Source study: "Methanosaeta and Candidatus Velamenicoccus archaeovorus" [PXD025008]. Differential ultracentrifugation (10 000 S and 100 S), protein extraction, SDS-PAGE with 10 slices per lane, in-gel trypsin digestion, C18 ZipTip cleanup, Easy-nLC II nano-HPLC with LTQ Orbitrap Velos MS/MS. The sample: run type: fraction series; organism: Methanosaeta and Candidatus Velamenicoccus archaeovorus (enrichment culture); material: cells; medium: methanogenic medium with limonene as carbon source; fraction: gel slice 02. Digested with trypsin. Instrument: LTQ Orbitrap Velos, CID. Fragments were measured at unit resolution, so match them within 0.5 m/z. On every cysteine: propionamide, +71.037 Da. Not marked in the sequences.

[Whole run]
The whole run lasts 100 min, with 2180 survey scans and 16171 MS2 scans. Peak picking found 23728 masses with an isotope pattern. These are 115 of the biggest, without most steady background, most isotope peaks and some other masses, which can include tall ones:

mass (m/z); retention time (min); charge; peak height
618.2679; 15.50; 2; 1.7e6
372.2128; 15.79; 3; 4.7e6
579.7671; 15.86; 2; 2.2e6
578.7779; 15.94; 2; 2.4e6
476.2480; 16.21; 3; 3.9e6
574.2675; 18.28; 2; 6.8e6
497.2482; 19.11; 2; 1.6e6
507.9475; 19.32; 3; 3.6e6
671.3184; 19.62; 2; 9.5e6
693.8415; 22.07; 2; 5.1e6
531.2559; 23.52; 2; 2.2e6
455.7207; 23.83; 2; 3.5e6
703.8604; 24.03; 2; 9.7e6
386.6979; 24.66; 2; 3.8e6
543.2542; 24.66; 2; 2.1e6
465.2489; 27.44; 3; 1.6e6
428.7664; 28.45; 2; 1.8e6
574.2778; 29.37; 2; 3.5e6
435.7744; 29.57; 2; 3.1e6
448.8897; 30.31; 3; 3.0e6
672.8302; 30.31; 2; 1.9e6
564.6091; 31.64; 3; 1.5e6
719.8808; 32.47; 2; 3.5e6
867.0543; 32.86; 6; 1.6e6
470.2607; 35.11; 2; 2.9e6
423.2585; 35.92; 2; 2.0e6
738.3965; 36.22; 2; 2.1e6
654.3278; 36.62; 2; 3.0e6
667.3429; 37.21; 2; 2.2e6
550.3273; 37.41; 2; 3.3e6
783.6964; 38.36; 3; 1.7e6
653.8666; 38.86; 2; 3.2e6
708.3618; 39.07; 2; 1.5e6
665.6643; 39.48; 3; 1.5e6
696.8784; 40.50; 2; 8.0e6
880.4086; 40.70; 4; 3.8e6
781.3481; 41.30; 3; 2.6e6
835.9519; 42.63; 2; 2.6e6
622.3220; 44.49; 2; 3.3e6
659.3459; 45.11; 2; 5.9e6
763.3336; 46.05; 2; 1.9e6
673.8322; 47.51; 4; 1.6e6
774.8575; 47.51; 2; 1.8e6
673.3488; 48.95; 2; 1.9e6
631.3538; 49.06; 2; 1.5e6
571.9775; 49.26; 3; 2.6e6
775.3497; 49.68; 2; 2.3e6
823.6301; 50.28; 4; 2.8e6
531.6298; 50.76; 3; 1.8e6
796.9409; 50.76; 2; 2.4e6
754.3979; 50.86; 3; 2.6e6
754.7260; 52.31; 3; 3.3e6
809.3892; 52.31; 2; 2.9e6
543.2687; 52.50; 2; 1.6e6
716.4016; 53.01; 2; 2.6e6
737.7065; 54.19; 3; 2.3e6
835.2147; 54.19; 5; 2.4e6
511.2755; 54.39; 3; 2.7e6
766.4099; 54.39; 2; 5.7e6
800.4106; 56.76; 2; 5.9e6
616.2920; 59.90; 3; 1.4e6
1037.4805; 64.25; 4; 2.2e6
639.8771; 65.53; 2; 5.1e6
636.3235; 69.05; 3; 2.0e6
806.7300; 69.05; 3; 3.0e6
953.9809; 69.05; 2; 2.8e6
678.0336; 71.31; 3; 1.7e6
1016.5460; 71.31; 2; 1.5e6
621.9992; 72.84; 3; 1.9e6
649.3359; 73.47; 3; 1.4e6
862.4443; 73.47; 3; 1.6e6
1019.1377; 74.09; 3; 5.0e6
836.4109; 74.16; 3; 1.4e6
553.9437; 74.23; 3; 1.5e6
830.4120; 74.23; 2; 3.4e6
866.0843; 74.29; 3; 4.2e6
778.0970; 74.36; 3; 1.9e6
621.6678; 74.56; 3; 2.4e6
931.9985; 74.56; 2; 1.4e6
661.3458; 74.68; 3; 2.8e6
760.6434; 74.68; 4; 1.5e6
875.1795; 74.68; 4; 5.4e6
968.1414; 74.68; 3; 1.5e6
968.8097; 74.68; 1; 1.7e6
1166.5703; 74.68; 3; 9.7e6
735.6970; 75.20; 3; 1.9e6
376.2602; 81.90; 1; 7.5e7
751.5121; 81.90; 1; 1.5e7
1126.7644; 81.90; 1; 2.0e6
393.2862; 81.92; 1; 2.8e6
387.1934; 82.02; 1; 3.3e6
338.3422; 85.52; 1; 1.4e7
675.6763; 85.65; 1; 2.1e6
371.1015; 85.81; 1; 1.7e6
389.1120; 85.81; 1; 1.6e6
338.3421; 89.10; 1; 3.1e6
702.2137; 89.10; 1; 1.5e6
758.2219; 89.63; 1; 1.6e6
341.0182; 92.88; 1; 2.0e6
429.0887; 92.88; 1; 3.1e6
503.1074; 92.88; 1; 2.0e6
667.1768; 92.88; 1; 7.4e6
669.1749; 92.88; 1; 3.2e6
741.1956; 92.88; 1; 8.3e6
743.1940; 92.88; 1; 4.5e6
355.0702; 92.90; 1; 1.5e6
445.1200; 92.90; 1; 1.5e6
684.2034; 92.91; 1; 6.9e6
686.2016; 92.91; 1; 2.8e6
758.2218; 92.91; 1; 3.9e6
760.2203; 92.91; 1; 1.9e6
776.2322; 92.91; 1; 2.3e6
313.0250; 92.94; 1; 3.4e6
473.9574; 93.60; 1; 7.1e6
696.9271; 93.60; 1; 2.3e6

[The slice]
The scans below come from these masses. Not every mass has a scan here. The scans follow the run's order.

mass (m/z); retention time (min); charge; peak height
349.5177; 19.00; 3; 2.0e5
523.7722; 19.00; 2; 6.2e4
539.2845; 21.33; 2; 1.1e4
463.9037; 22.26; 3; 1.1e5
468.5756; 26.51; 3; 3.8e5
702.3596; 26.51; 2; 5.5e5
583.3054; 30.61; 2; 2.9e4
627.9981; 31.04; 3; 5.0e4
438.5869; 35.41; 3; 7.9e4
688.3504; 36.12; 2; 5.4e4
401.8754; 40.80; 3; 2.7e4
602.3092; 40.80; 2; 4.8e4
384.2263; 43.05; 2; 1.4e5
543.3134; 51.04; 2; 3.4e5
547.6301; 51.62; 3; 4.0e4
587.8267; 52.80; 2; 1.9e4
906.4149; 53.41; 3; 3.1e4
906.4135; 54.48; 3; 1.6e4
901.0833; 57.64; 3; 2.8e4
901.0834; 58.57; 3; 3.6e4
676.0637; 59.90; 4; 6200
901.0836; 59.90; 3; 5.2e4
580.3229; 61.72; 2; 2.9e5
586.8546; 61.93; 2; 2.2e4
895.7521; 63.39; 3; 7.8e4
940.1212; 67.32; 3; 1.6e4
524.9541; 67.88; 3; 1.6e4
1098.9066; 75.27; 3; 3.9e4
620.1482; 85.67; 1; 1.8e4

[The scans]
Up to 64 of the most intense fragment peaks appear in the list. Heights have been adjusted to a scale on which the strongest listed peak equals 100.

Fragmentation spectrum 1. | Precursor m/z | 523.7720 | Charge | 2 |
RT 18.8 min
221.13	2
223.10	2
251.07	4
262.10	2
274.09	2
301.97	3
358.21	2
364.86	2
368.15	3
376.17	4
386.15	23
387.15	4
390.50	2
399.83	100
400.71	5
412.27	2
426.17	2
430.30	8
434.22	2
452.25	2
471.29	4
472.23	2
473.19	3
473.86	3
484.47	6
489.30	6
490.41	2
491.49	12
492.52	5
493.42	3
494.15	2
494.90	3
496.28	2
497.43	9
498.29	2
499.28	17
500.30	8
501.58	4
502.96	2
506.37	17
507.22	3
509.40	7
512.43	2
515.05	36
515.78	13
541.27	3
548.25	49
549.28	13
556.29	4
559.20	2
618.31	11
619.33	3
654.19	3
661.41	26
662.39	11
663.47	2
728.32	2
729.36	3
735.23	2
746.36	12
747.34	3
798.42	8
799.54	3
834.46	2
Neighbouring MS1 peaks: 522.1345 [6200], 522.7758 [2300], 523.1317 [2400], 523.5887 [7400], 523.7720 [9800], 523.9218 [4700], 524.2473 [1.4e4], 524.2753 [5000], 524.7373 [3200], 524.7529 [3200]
Interpretation: TFHIGGTASR [high, 99%]
What each peak is:
- 262.10: y2+
- 434.22: y4+
- 548.25: y6+
- 661.41: y7+
- 798.42: y8+
- 399.83: y8++
- 386.15: b3+
- 499.28: b4+
- 556.29: b5+
- 368.15: b3-H2O+
- 221.13: a2+
- 471.29: a4+
- 515.05: prec-H2O++
- 387.15: b3+ 13C
- 549.28: y6+ 13C
- 662.39: y7+ 13C
- 799.54: y8+ 13C

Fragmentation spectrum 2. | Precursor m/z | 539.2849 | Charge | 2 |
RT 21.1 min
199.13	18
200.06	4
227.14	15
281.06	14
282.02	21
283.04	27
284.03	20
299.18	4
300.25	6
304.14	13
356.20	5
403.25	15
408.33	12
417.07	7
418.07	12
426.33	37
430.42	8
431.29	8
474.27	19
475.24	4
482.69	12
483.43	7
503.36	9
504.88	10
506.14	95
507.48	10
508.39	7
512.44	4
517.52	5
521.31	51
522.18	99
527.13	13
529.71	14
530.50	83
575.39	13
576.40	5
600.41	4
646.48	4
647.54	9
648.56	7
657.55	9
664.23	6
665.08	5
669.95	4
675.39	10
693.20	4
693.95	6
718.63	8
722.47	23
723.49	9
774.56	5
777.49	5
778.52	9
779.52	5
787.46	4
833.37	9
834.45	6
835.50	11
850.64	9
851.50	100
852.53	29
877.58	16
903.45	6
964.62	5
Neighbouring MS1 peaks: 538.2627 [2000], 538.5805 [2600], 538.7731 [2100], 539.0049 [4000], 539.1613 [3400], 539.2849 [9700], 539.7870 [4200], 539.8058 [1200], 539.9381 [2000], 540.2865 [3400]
Interpretation: IIEM[+15.9949]TAVER [high, 99%]
What each peak is:
- 304.14: y2+
- 403.25: y3+
- 474.27: y4+
- 575.39: y5+
- 722.47: y6+
- 851.50: y7+
- 426.33: y7++
- 964.62: y8+
- 482.69: y8++
- 227.14: b2+
- 356.20: b3+
- 503.36: b4+
- 675.39: b6+
- 774.56: b7+
- 903.45: b8+
- 833.37: y7-H2O+
- 199.13: a2+
- 530.50: prec-H2O++
- 723.49: y6+ 13C
- 852.53: y7+ 13C

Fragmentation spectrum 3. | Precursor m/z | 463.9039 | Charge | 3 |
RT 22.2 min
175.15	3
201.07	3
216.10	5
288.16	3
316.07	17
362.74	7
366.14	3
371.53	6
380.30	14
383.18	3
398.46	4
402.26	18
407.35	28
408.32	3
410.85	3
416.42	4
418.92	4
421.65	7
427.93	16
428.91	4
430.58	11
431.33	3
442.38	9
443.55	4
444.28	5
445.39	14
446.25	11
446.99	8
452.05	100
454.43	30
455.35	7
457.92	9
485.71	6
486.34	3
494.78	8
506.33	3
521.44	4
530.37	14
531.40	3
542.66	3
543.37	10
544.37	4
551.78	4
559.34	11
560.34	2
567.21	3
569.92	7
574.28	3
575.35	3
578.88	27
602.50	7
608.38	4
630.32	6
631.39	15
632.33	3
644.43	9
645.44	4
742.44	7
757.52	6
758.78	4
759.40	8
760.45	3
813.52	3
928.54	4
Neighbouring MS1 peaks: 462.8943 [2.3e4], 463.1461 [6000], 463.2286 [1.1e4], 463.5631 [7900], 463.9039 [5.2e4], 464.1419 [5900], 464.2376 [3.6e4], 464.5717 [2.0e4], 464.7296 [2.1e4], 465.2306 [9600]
Interpretation: SKDIDAETQNLR [high, 99%]
What each peak is:
- 175.15: y1+
- 288.16: y2+
- 402.26: y3+
- 530.37: y4+
- 631.39: y5+
- 216.10: b2+
- 444.28: b4+
- 559.34: b5+
- 630.32: b6+
- 759.40: b7+
- 380.30: b7++
- 430.58: b8++
- 494.78: b9++
- 551.78: b10++
- 608.38: b11++
- 407.35: y7-H2O++
- 928.54: y8-H2O+
- 578.88: y10-H2O++
- 316.07: b6++ or y5++
- 457.92: prec-H2O+++
- 531.40: y4+ 13C
- 560.34: b5+ 13C
- 632.33: y5+ 13C

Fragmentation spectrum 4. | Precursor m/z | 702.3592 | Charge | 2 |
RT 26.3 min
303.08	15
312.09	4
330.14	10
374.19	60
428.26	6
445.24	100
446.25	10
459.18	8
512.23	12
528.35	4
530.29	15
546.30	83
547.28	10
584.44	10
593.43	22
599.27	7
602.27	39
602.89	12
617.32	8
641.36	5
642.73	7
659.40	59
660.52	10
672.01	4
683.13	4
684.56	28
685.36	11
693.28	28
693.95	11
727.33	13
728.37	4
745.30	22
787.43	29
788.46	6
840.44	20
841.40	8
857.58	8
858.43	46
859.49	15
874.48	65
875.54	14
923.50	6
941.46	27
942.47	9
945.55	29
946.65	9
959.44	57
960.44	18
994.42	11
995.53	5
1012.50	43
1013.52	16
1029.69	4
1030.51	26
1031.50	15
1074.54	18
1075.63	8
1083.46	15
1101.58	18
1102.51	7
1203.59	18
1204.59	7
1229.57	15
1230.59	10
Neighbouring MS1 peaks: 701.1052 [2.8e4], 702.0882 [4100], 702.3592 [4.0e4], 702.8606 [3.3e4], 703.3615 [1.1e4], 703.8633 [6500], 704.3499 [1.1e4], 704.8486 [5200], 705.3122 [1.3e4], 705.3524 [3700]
Interpretation: TVEEASQLTAAQR [high, 99%]
What each peak is:
- 303.08: y2+
- 374.19: y3+
- 445.24: y4+
- 546.30: y5+
- 659.40: y6+
- 787.43: y7+
- 874.48: y8+
- 945.55: y9+
- 1074.54: y10+
- 1203.59: y11+
- 602.27: y11++
- 330.14: b3+
- 459.18: b4+
- 530.29: b5+
- 617.32: b6+
- 745.30: b7+
- 858.43: b8+
- 959.44: b9+
- 1030.51: b10+
- 1101.58: b11+
- 1229.57: b12+
- 428.26: y4-NH3+
- 528.35: y5-H2O+
- 641.36: y6-H2O+
- 857.58: y8-NH3+
- 312.09: b3-H2O+
- 512.23: b5-H2O+
- 599.27: b6-H2O+
- 727.33: b7-H2O+
- 840.44: b8-H2O+
- 941.46: b9-H2O+
- 1012.50: b10-H2O+
- 1083.46: b11-H2O+
- 693.28: prec-H2O++
- 446.25: y4+ 13C
- 547.28: y5+ 13C
- 660.52: y6+ 13C
- 788.46: y7+ 13C
- 859.49: b8+ 13C
- 875.54: y8+ 13C
- 946.65: y9+ 13C
- 960.44: b9+ 13C
- 1013.52: b10-H2O+ 13C
- 1031.50: b10+ 13C
- 1075.63: y10+ 13C
- 1102.51: b11+ 13C
- 1204.59: y11+ 13C
- 1230.59: b12+ 13C

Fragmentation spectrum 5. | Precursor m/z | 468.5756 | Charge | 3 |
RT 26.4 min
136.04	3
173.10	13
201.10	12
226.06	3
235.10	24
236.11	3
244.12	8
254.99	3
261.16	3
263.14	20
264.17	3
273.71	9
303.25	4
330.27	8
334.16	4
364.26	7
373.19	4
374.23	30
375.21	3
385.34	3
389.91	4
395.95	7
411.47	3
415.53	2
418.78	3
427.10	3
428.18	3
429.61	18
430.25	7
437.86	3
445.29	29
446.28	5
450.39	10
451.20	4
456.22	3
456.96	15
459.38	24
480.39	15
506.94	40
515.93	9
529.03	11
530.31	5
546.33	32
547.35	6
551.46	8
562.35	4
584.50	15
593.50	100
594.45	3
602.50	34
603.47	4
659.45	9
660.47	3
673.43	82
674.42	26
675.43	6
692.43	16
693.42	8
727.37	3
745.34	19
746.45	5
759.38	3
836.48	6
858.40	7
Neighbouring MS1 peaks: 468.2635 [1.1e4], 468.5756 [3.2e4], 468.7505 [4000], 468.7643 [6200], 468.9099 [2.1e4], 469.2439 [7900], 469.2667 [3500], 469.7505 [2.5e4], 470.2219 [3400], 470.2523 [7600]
The same neutral mass as scan 4, at another charge and at about the same time. Recurring here: scan 4's b7+, b8+, y2+, y3+, y4+, y5+, y6+ and y11++.
Interpretation: TVEEASQLTAAQR [high, 99%]
What each peak is:
- 303.25: y2+
- 374.23: y3+
- 445.29: y4+
- 546.33: y5+
- 273.71: y5++
- 659.45: y6+
- 437.86: y8++
- 602.50: y11++
- 201.10: b2+
- 459.38: b4+
- 530.31: b5+
- 745.34: b7+
- 373.19: b7++
- 858.40: b8+
- 480.39: b9++
- 515.93: b10++
- 551.46: b11++
- 529.03: y10-H2O++
- 593.50: y11-H2O++
- 727.37: b7-H2O+
- 506.94: b10-H2O++
- 173.10: a2+
- 375.21: y3+ 13C
- 446.28: y4+ 13C
- 547.35: y5+ 13C
- 660.47: y6+ 13C
- 746.45: b7+ 13C

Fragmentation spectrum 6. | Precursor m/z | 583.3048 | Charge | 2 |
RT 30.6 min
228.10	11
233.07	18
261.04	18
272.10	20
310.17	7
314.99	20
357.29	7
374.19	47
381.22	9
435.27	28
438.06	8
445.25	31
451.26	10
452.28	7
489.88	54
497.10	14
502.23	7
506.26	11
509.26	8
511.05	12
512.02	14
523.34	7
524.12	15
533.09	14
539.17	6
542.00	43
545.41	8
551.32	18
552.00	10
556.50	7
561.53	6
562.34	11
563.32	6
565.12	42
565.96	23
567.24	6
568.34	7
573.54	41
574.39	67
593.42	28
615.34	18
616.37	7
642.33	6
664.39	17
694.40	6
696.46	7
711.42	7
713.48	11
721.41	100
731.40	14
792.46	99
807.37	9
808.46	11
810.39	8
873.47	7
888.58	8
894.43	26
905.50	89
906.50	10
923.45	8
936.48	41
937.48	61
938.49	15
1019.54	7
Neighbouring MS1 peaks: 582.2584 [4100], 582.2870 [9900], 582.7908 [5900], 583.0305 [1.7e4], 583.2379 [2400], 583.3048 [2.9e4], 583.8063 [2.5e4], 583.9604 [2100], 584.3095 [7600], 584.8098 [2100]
Interpretation: M[+15.9949]ILAGASAYPR [high, 99%]
What each peak is:
- 272.10: y2+
- 435.27: y3+
- 506.26: y4+
- 593.42: y5+
- 664.39: y6+
- 721.41: y7+
- 792.46: y8+
- 905.50: y9+
- 261.04: b2+
- 374.19: b3+
- 445.25: b4+
- 502.23: b5+
- 731.40: b8+
- 894.43: b9+
- 642.33: b7-H2O+
- 713.48: b8-H2O+
- 233.07: a2+
- 545.41: a6+
- 574.39: prec-H2O++
- 906.50: y9+ 13C

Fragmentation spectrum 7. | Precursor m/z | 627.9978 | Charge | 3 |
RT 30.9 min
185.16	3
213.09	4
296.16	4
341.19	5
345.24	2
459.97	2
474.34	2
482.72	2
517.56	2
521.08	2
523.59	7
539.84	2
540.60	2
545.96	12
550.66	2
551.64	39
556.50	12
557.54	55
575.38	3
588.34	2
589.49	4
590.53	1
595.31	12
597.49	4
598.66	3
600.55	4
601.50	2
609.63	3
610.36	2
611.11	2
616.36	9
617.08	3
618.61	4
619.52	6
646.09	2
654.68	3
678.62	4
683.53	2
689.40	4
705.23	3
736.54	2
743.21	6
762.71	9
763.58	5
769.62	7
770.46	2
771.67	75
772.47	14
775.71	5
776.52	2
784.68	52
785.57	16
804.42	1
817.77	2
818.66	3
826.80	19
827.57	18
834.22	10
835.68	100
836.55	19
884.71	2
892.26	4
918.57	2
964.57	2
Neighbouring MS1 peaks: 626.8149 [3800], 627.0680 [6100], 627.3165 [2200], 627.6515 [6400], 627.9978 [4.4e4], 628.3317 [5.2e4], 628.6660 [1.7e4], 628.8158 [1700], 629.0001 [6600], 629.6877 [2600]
Interpretation: VLQGERPLANDNTELGR [high, 99%]
What each peak is:
- 474.34: y4+
- 575.38: y5+
- 689.40: y6+
- 918.57: y8+
- 459.97: y8++
- 551.64: y10++
- 600.55: y11++
- 678.62: y12++
- 771.67: y14++
- 835.68: y15++
- 557.54: y15+++
- 892.26: y16++
- 595.31: y16+++
- 213.09: b2+
- 341.19: b3+
- 683.53: b6+
- 964.57: b9+
- 597.49: b11++
- 769.62: b14++
- 185.16: a2+
- 826.80: y15-H2O++ or y15-NH3++

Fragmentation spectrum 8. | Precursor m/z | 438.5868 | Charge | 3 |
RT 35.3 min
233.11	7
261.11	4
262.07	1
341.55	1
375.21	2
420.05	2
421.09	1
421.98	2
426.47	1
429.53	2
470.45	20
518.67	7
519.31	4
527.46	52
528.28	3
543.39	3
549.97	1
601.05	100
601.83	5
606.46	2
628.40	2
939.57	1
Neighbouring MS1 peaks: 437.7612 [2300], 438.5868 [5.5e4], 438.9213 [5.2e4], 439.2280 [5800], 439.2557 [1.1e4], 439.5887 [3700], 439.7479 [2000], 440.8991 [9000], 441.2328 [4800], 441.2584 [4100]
Interpretation: IFNPPKELVEK [high, 99%]
What each peak is:
- 421.98: y7++
- 527.46: y9++
- 601.05: y10++
- 261.11: b2+
- 233.11: a2+
- 470.45: y8++ or b8++

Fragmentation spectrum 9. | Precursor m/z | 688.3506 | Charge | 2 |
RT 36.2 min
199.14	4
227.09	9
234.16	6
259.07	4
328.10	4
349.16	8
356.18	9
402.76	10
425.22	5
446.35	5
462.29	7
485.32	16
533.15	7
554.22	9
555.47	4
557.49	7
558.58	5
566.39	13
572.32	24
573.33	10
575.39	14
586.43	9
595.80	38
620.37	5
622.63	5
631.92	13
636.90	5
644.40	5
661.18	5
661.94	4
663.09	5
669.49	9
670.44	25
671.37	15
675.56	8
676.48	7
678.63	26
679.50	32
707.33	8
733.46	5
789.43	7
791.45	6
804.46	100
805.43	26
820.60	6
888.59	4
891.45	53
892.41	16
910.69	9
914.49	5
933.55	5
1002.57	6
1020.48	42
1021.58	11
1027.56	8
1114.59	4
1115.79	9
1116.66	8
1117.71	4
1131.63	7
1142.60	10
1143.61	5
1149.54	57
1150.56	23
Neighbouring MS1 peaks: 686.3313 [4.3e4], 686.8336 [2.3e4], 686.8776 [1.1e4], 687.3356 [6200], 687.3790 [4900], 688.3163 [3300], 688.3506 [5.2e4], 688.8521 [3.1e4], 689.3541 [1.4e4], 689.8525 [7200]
Interpretation: LLEESPSSALDSK [high, 99%]
What each peak is:
- 234.16: y2+
- 349.16: y3+
- 462.29: y4+
- 620.37: y6+
- 707.33: y7+
- 804.46: y8+
- 402.76: y8++
- 891.45: y9+
- 446.35: y9++
- 1020.48: y10+
- 1149.54: y11+
- 575.39: y11++
- 631.92: y12++
- 227.09: b2+
- 356.18: b3+
- 485.32: b4+
- 572.32: b5+
- 669.49: b6+
- 914.49: b9+
- 1027.56: b10+
- 1142.60: b11+
- 1002.57: y10-H2O+
- 1131.63: y11-H2O+
- 566.39: y11-H2O++
- 554.22: b5-H2O+
- 199.14: a2+
- 1114.59: a11+
- 679.50: prec-H2O++
- 573.33: b5+ 13C
- 805.43: y8+ 13C
- 892.41: y9+ 13C
- 1021.58: y10+ 13C
- 1143.61: b11+ 13C
- 1150.56: y11+ 13C

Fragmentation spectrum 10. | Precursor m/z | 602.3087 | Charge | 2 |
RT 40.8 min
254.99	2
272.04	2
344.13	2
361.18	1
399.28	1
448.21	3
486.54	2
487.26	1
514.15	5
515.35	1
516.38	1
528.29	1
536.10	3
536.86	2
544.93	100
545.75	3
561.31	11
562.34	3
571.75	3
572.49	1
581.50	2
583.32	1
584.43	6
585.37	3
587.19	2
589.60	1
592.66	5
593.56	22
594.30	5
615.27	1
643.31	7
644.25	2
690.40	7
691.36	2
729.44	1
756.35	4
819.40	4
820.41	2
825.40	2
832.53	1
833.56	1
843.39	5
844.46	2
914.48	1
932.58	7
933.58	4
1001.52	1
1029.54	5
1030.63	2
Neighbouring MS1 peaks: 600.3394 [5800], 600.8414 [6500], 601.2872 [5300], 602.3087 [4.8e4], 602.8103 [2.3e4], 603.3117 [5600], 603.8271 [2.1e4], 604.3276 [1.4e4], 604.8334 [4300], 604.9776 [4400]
Interpretation: DRIEELSWR [high, 99%]
What each peak is:
- 361.18: y2+
- 448.21: y3+
- 561.31: y4+
- 690.40: y5+
- 819.40: y6+
- 932.58: y7+
- 544.93: y8++
- 272.04: b2+
- 514.15: b4+
- 643.31: b5+
- 756.35: b6+
- 843.39: b7+
- 1029.54: b8+
- 254.99: b2-NH3+
- 825.40: b7-H2O+
- 593.56: prec-H2O++
- 515.35: b4+ 13C
- 562.34: y4+ 13C
- 644.25: b5+ 13C
- 691.36: y5+ 13C
- 820.41: y6+ 13C
- 844.46: b7+ 13C
- 933.58: y7+ 13C
- 1030.63: b8+ 13C

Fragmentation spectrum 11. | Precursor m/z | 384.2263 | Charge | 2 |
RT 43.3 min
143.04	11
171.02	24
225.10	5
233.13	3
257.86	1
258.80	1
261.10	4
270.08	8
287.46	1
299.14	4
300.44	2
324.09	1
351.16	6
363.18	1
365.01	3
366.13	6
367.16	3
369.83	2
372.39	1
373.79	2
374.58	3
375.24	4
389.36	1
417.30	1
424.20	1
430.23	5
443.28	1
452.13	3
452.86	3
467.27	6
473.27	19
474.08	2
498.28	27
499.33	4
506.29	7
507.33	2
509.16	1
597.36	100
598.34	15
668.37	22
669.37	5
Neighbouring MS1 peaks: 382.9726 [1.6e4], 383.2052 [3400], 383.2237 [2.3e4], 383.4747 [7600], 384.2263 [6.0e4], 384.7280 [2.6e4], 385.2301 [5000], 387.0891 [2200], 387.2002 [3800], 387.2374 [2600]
Interpretation: VAVFGFK [high, 99%]
What each peak is:
- 351.16: y3+
- 498.28: y4+
- 597.36: y5+
- 299.14: y5++
- 668.37: y6+
- 171.02: b2+
- 270.08: b3+
- 143.04: a2+
- 375.24: prec-H2O++
- 499.33: y4+ 13C
- 598.34: y5+ 13C
- 669.37: y6+ 13C

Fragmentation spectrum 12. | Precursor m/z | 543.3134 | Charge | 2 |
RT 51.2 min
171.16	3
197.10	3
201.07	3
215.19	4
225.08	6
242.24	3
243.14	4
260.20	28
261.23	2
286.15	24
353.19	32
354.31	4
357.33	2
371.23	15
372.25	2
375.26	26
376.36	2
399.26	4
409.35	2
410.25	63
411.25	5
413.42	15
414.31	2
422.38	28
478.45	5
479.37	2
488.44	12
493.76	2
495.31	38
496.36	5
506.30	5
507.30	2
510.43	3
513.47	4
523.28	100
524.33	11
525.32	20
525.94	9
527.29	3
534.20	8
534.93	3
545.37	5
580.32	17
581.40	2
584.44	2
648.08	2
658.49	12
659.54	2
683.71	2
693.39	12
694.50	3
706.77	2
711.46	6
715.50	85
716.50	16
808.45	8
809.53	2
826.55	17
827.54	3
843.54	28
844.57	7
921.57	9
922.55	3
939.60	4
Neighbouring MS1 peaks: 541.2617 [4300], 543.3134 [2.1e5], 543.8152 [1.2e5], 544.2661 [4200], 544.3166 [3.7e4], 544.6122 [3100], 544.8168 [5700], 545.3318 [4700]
Interpretation: ELQGLGLDIK [high, 99%]
What each peak is:
- 260.20: y2+
- 375.26: y3+
- 488.44: y4+
- 545.37: y5+
- 658.49: y6+
- 715.50: y7+
- 843.54: y8+
- 422.38: y8++
- 243.14: b2+
- 371.23: b3+
- 711.46: b7+
- 242.24: y2-H2O+
- 527.29: y5-H2O+
- 413.42: y8-H2O++
- 225.08: b2-H2O+
- 353.19: b3-H2O+
- 410.25: b4-H2O+
- 523.28: b5-H2O+
- 580.32: b6-H2O+
- 693.39: b7-H2O+
- 808.45: b8-H2O+
- 921.57: b9-H2O+
- 215.19: a2+
- 826.55: b8+ or y8-NH3+
- 372.25: b3+ 13C
- 376.36: y3+ 13C
- 659.54: y6+ 13C
- 716.50: y7+ 13C
- 844.57: y8+ 13C

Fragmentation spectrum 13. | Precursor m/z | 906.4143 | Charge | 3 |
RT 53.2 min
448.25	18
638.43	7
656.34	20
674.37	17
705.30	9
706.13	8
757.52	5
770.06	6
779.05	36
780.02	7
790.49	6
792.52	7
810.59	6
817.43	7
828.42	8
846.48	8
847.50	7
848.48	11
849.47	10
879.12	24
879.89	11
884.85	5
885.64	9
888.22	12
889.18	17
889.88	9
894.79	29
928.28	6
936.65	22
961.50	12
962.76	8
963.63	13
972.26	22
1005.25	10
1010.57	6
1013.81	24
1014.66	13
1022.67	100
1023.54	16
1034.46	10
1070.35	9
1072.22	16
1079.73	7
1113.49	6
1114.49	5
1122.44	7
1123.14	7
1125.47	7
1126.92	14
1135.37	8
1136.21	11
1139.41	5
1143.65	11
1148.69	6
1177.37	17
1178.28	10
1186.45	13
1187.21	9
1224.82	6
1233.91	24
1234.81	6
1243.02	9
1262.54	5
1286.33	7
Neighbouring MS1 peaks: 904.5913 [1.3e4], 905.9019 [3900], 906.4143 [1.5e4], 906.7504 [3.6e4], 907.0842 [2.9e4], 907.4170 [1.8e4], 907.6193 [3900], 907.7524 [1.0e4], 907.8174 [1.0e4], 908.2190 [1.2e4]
Interpretation: MTIQTVTADSIM[+15.9949]M[+15.9949]NNEDNDITLSK [high, 99%]
What each peak is:
- 448.25: y4+
- 790.49: y7+
- 1034.46: y9+
- 1148.69: y10+
- 1262.54: y11+
- 705.30: y12++
- 779.05: y13++
- 879.12: y15++
- 936.65: y16++
- 972.26: y17++
- 1022.67: y18++
- 1072.22: y19++
- 1122.44: y20++
- 674.37: b6+
- 846.48: b8+
- 961.50: b9+
- 1286.33: b23++
- 1113.49: y20-H2O++
- 656.34: b6-H2O+
- 757.52: b7-H2O+
- 828.42: b8-H2O+
- 1143.65: b11-H2O+
- 1186.45: y21++ or b21++
- 1243.02: y22++ or b22++

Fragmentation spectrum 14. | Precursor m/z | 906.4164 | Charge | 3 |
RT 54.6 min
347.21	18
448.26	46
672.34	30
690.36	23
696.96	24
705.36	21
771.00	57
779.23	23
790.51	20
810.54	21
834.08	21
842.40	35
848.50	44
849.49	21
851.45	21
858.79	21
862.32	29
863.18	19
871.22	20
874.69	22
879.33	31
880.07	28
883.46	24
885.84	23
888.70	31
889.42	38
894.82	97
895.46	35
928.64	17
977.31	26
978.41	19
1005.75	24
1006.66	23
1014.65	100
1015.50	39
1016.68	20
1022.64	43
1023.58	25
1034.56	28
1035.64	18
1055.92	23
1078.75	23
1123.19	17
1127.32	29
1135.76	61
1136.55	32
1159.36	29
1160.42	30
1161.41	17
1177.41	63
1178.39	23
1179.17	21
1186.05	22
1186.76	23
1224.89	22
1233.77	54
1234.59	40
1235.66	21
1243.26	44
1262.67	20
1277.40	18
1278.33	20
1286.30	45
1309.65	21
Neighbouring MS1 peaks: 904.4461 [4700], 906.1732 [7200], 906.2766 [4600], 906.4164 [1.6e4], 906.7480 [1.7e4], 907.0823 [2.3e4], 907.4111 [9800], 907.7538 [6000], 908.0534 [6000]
Same precursor as scan 13. A modification may sit on another residue here, which would move the fragments between the two sites. Recurring here: scan 13's b23++, y4+, y7+, y9+, y11+ and y12++.
Interpretation: M[+15.9949]TIQTVTADSIMM[+15.9949]NNEDNDITLSK [fairly high, 90%] or M[+15.9949]TIQTVTADSIM[+15.9949]MNNEDNDITLSK [very low, 10%]
Too few site-determining ions to place the modification firmly.
What each peak is (best match):
- 347.21: y3+
- 448.26: y4+
- 790.51: y7+
- 1034.56: y9+
- 1262.67: y11+
- 705.36: y12++
- 771.00: y13++
- 871.22: y15++
- 928.64: y16++
- 1014.65: y18++
- 690.36: b6+
- 862.32: b8+
- 977.31: b9+
- 1177.41: b11+
- 842.40: b15++
- 1078.75: b19++
- 1135.76: b20++
- 1186.05: b21++
- 1286.30: b23++
- 672.34: b6-H2O+
- 1160.42: b11-NH3+
- 1233.77: b22-H2O++
- 863.18: b8+ 13C
- 978.41: b9+ 13C
- 1035.64: y9+ 13C
- 1161.41: b11-NH3+ 13C

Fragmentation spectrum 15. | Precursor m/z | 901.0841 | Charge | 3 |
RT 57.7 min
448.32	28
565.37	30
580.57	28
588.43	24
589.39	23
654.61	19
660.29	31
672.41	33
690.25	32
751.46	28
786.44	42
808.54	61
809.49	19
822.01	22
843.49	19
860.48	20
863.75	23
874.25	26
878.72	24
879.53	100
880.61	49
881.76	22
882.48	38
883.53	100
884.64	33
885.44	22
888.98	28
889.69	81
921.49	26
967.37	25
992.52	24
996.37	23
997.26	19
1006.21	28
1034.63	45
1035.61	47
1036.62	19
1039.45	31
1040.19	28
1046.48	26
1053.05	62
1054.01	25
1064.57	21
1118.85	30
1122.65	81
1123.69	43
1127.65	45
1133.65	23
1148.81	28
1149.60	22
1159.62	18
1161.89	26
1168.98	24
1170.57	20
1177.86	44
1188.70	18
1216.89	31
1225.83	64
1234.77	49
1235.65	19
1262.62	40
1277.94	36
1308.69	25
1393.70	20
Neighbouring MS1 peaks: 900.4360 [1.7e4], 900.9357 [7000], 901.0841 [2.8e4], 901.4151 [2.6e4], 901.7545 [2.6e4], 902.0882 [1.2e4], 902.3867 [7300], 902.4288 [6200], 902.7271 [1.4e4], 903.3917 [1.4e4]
Compared with scan 13, this peptide measures about 15.99 Da lighter. Recurring here: scan 13's y4+, y9+, y10+ and y11+.
Interpretation: M[+15.9949]TIQTVTADSIMMNNEDNDITLSK [fairly high, 90%]
What each peak is:
- 448.32: y4+
- 1034.63: y9+
- 1148.81: y10+
- 1262.62: y11+
- 1393.70: y12+
- 1170.57: y21++
- 690.25: b6+
- 1064.57: b10+
- 1308.69: b12+
- 1127.65: b20++
- 1234.77: b22++
- 672.41: b6-H2O+
- 1046.48: b10-H2O+
- 1159.62: b11-H2O+
- 1225.83: b22-H2O++
- 1177.86: b21++ or b11+
- 1277.94: y23++ or b23++

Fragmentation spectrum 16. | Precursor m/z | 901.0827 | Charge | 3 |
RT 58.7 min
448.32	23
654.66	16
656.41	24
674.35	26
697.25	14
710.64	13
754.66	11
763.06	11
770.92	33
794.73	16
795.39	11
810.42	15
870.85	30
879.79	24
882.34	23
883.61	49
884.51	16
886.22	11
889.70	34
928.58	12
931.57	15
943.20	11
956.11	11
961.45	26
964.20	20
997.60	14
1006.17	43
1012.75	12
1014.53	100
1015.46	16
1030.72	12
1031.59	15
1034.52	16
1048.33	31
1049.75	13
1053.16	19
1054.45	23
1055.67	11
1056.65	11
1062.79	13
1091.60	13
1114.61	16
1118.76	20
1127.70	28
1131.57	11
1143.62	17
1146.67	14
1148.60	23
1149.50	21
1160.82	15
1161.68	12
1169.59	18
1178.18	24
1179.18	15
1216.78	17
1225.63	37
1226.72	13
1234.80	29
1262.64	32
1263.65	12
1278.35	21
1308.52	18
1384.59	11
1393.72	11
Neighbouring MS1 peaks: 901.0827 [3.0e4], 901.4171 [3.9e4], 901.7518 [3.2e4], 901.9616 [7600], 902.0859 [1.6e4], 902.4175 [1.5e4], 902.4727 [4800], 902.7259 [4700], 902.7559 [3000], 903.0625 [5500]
Same precursor as scan 15. A modification may sit on another residue here, which would move the fragments between the two sites. The peaks in common include that scan's b20++, b22++, y4+, y9+, y10+, y11+ and y12+.
Interpretation: MTIQTVTADSIM[+15.9949]MNNEDNDITLSK [high, 98%]
What each peak is:
- 448.32: y4+
- 1034.52: y9+
- 1148.60: y10+
- 1262.64: y11+
- 1393.72: y12+
- 697.25: y12++
- 770.92: y13++
- 870.85: y15++
- 928.58: y16++
- 964.20: y17++
- 1014.53: y18++
- 1114.61: y20++
- 674.35: b6+
- 961.45: b9+
- 1127.70: b20++
- 1178.18: b21++
- 1234.80: b22++
- 1278.35: b23++
- 1131.57: y10-NH3+
- 656.41: b6-H2O+
- 1143.62: b11-H2O+
- 1225.63: b22-H2O++
- 1149.50: y10+ 13C
- 1263.65: y11+ 13C

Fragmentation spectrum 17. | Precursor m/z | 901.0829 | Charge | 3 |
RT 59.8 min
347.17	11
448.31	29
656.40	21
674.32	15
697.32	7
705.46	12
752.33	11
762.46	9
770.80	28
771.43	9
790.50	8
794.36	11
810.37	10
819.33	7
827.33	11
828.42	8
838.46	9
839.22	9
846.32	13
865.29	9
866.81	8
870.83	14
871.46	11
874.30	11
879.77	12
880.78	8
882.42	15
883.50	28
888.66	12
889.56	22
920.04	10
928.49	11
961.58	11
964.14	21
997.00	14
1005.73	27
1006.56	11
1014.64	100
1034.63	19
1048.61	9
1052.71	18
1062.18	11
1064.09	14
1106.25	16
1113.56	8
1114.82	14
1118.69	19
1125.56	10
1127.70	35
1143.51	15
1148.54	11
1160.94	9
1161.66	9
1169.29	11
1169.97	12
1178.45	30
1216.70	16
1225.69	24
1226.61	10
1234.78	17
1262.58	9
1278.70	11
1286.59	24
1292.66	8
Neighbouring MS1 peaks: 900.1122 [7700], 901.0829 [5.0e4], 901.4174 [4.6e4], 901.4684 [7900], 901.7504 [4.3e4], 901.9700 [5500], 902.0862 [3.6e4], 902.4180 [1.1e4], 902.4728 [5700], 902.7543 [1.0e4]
Same precursor as scan 16. A modification may sit on another residue here, which would move the fragments between the two sites. Shared peaks include scan 16's y10+, y11+, y13++, y15++, y16++, y17++, y18++ and y20++.
Interpretation: MTIQTVTADSIMM[+15.9949]NNEDNDITLSK [fairly high, 85%] or MTIQTVTADSIM[+15.9949]MNNEDNDITLSK [very low, 10%]
Too few site-determining ions to place the modification firmly.
What each peak is (best match):
- 347.17: y3+
- 448.31: y4+
- 790.50: y7+
- 1034.63: y9+
- 1148.54: y10+
- 1262.58: y11+
- 705.46: y12++
- 770.80: y13++
- 827.33: y14++
- 870.83: y15++
- 928.49: y16++
- 964.14: y17++
- 1014.64: y18++
- 1064.09: y19++
- 1114.82: y20++
- 674.32: b6+
- 846.32: b8+
- 961.58: b9+
- 1048.61: b10+
- 1161.66: b11+
- 1292.66: b12+
- 1127.70: b20++
- 1234.78: b22++
- 656.40: b6-H2O+
- 1143.51: b11-H2O+
- 1062.18: b19-H2O++
- 1118.69: b20-H2O++
- 1178.45: y21++ or b21++

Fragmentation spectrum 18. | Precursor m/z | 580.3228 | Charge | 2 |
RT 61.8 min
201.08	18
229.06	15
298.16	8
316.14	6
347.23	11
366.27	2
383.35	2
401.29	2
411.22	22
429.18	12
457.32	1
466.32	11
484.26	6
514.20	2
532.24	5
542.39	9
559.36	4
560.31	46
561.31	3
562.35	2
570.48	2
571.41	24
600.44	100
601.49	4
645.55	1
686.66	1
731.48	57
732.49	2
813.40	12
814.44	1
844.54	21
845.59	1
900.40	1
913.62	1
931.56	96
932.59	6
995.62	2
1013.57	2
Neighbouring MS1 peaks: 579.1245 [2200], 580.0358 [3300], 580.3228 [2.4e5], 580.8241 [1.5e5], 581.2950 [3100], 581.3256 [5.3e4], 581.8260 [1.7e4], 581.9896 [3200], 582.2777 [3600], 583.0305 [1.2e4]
Interpretation: DISLMPGVSIK [high, 99%]
What each peak is:
- 347.23: y3+
- 600.44: y6+
- 731.48: y7+
- 366.27: y7++
- 844.54: y8+
- 931.56: y9+
- 466.32: y9++
- 229.06: b2+
- 316.14: b3+
- 429.18: b4+
- 560.31: b5+
- 813.40: b8+
- 1013.57: b10+
- 298.16: b3-H2O+
- 411.22: b4-H2O+
- 542.39: b5-H2O+
- 995.62: b10-H2O+
- 201.08: a2+
- 532.24: a5+
- 571.41: prec-H2O++
- 561.31: b5+ 13C
- 601.49: y6+ 13C
- 732.49: y7+ 13C
- 814.44: b8+ 13C
- 845.59: y8+ 13C
- 932.59: y9+ 13C

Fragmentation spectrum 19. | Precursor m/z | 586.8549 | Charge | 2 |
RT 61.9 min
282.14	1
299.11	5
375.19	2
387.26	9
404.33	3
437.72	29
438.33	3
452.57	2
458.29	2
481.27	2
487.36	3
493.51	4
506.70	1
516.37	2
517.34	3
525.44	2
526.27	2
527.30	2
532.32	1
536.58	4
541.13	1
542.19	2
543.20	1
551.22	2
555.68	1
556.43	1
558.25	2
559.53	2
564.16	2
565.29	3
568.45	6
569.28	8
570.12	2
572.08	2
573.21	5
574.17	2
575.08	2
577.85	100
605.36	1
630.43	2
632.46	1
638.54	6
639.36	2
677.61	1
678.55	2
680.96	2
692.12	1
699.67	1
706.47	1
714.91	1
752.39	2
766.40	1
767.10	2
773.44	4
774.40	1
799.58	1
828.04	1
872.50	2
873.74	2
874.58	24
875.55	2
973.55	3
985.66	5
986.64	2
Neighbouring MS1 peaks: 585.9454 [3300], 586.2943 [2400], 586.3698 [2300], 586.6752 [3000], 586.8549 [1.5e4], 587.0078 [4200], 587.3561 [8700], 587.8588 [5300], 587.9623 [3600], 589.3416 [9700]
Interpretation: QAVPFLLSGLK [high, 98%]
What each peak is:
- 404.33: y4+
- 517.34: y5+
- 874.58: y8+
- 437.72: y8++
- 973.55: y9+
- 487.36: y9++
- 299.11: b3+
- 387.26: y4-NH3+
- 638.54: b6-H2O+
- 577.85: prec-H2O++
- 875.55: y8+ 13C

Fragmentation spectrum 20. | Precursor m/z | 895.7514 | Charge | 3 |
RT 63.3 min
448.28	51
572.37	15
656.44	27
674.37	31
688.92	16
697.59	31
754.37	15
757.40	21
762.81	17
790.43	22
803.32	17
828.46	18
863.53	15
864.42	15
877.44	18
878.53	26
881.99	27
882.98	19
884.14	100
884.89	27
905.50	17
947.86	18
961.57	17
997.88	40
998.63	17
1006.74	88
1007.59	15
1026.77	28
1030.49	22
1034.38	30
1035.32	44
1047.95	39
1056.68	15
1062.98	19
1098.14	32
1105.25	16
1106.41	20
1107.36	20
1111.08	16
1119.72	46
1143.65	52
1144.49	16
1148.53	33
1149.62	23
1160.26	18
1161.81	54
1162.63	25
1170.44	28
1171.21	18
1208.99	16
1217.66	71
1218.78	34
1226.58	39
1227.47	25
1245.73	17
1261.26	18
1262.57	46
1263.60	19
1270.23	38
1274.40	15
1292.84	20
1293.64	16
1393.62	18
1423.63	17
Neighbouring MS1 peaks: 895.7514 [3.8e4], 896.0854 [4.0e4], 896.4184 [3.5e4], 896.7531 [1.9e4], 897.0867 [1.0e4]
Relative to scan 16, this peptide measures about 15.99 Da lighter. Shared peaks include that scan's b6+, b9+, y4+, y9+, y10+, y11+, y12+ and y12++. Shifted by that mass, divided by the ion's charge: scan 16's b20++ to 1119.72, b22++ to 1226.58, b23++ to 1270.23, y13++ to 762.81, y18++ to 1006.74.
Interpretation: MTIQTVTADSIMMNNEDNDITLSK [high, 99%]
What each peak is:
- 448.28: y4+
- 790.43: y7+
- 905.50: y8+
- 1034.38: y9+
- 1148.53: y10+
- 1262.57: y11+
- 1393.62: y12+
- 697.59: y12++
- 762.81: y13++
- 1006.74: y18++
- 1106.41: y20++
- 674.37: b6+
- 961.57: b9+
- 1423.63: b13+
- 1062.98: b19++
- 1119.72: b20++
- 1226.58: b22++
- 1270.23: b23++
- 656.44: b6-H2O+
- 757.40: b7-H2O+
- 828.46: b8-H2O+
- 1030.49: b10-H2O+
- 881.99: b16-H2O++
- 1217.66: b22-H2O++
- 1261.26: b23-H2O++
- 1170.44: y21++ or b21++
- 1149.62: y10+ 13C
- 1263.60: y11+ 13C

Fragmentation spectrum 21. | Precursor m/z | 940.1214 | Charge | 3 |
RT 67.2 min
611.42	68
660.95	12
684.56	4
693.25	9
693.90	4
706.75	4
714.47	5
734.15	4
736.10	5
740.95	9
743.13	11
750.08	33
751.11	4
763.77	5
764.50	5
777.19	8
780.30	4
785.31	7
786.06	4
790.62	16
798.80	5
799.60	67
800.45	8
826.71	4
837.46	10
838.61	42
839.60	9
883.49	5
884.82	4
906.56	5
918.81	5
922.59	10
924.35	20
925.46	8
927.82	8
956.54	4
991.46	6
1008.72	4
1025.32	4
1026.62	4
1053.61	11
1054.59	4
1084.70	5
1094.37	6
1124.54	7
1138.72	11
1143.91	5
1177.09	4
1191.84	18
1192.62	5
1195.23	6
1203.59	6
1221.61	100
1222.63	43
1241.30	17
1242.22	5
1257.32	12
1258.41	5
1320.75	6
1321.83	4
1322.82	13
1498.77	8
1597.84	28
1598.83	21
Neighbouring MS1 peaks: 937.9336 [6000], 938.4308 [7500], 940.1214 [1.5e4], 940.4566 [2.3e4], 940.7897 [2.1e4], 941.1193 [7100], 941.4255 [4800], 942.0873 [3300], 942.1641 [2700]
Interpretation: ADSGVIGGDLSHEFLVPAESGEDVVYR [high, 99%]
What each peak is:
- 837.46: y7+
- 1053.61: y9+
- 1124.54: y10+
- 1221.61: y11+
- 1320.75: y12+
- 660.95: y12++
- 1138.72: y21++
- 1195.23: y22++
- 693.25: b14++
- 1498.77: b15+
- 750.08: b15++
- 1597.84: b16+
- 799.60: b16++
- 883.49: b18++
- 991.46: b20++
- 1084.70: b22++
- 1191.84: b24++
- 1241.30: b25++
- 1322.82: b26++
- 906.56: y8-H2O+
- 1203.59: y11-H2O+
- 740.95: b15-H2O++
- 790.62: b16-H2O++
- 924.35: y8+ or y16++
- 1054.59: y9+ 13C
- 1222.63: y11+ 13C
- 1321.83: y12+ 13C
- 1598.83: b16+ 13C

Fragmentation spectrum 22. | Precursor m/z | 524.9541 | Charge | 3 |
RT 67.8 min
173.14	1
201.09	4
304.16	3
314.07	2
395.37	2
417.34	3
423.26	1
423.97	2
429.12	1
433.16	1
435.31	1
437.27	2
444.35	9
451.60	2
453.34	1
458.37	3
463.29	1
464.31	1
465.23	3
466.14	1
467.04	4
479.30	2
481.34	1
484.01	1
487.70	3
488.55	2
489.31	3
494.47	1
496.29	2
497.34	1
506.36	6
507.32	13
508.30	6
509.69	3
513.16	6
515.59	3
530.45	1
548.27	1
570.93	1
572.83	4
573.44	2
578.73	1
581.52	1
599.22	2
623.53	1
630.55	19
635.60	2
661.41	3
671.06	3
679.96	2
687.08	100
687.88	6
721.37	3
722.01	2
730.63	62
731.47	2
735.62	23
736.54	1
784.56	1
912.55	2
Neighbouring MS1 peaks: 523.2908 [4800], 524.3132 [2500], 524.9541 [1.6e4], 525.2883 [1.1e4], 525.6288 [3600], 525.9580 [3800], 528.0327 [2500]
Interpretation: LSLDELLKLDEER [high, 99%]
What each peak is:
- 304.16: y2+
- 661.41: y5+
- 395.37: y6++
- 572.83: y9++
- 630.55: y10++
- 687.08: y11++
- 458.37: y11+++
- 730.63: y12++
- 201.09: b2+
- 912.55: b8+
- 721.37: y12-H2O++

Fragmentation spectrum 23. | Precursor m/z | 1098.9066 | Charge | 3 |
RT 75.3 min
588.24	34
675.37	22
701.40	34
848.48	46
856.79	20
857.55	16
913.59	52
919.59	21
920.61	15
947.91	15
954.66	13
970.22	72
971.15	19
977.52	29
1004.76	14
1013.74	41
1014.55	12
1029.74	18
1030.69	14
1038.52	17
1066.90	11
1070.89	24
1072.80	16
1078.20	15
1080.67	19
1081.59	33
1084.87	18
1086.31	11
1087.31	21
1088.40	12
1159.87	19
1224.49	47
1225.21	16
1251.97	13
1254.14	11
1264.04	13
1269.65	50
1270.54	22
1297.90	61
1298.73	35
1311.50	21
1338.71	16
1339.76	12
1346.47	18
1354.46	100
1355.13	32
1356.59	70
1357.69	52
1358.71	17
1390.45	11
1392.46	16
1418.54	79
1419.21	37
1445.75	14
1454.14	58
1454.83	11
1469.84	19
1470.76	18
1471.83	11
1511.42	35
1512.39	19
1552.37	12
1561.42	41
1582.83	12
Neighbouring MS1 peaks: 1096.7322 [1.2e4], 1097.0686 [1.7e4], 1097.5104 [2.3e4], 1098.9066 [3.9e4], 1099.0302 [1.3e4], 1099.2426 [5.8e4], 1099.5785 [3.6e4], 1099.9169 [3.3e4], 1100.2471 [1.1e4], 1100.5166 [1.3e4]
Interpretation: LREIYPM[+15.9949]PNLLDLQLLSYEEFLQADVR [high, 99%]
What each peak is:
- 588.24: y5+
- 701.40: y6+
- 848.48: y7+
- 977.52: y8+
- 1269.65: y10+
- 1356.59: y11+
- 1469.84: y12+
- 1582.83: y13+
- 1392.46: y23++
- 675.37: b5+
- 919.59: b7+
- 913.59: b15++
- 1013.74: b17++
- 1159.87: b19++
- 1224.49: b20++
- 1297.90: b21++
- 1354.46: b22++
- 1418.54: b23++
- 1454.14: b24++
- 1511.42: b25++
- 1454.83: b12-NH3+
- 1004.76: b17-H2O++
- 1086.31: b18-H2O++
- 970.22: b16++ or y16++
- 1338.71: b11-H2O+ or y11-H2O+
- 920.61: b7+ 13C
- 1270.54: y10+ 13C
- 1357.69: y11+ 13C
- 1470.76: y12+ 13C

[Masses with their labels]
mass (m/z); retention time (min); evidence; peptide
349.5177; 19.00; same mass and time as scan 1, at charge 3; TFHIGGTASR
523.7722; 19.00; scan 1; TFHIGGTASR
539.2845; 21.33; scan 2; IIEM[+15.9949]TAVER
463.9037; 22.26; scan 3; SKDIDAETQNLR
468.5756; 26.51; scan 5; TVEEASQLTAAQR
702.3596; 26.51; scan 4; TVEEASQLTAAQR
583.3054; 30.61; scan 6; M[+15.9949]ILAGASAYPR
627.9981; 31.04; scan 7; VLQGERPLANDNTELGR
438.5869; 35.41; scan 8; IFNPPKELVEK
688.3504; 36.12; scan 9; LLEESPSSALDSK
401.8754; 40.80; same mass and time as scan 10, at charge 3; DRIEELSWR
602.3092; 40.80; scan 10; DRIEELSWR
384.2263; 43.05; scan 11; VAVFGFK
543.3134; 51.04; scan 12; ELQGLGLDIK
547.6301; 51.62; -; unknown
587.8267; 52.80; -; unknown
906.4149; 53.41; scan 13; MTIQTVTADSIM[+15.9949]M[+15.9949]NNEDNDITLSK
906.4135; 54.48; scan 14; M[+15.9949]TIQTVTADSIMM[+15.9949]NNEDNDITLSK (site uncertain)
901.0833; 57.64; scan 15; M[+15.9949]TIQTVTADSIMMNNEDNDITLSK
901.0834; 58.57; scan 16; MTIQTVTADSIM[+15.9949]MNNEDNDITLSK
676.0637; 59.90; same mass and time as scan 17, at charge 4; MTIQTVTADSIMM[+15.9949]NNEDNDITLSK (site uncertain)
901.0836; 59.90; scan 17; MTIQTVTADSIMM[+15.9949]NNEDNDITLSK (site uncertain)
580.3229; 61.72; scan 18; DISLMPGVSIK
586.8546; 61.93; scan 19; QAVPFLLSGLK
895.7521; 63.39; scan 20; MTIQTVTADSIMMNNEDNDITLSK
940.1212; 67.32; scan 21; ADSGVIGGDLSHEFLVPAESGEDVVYR
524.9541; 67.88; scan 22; LSLDELLKLDEER
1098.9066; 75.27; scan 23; LREIYPM[+15.9949]PNLLDLQLLSYEEFLQADVR
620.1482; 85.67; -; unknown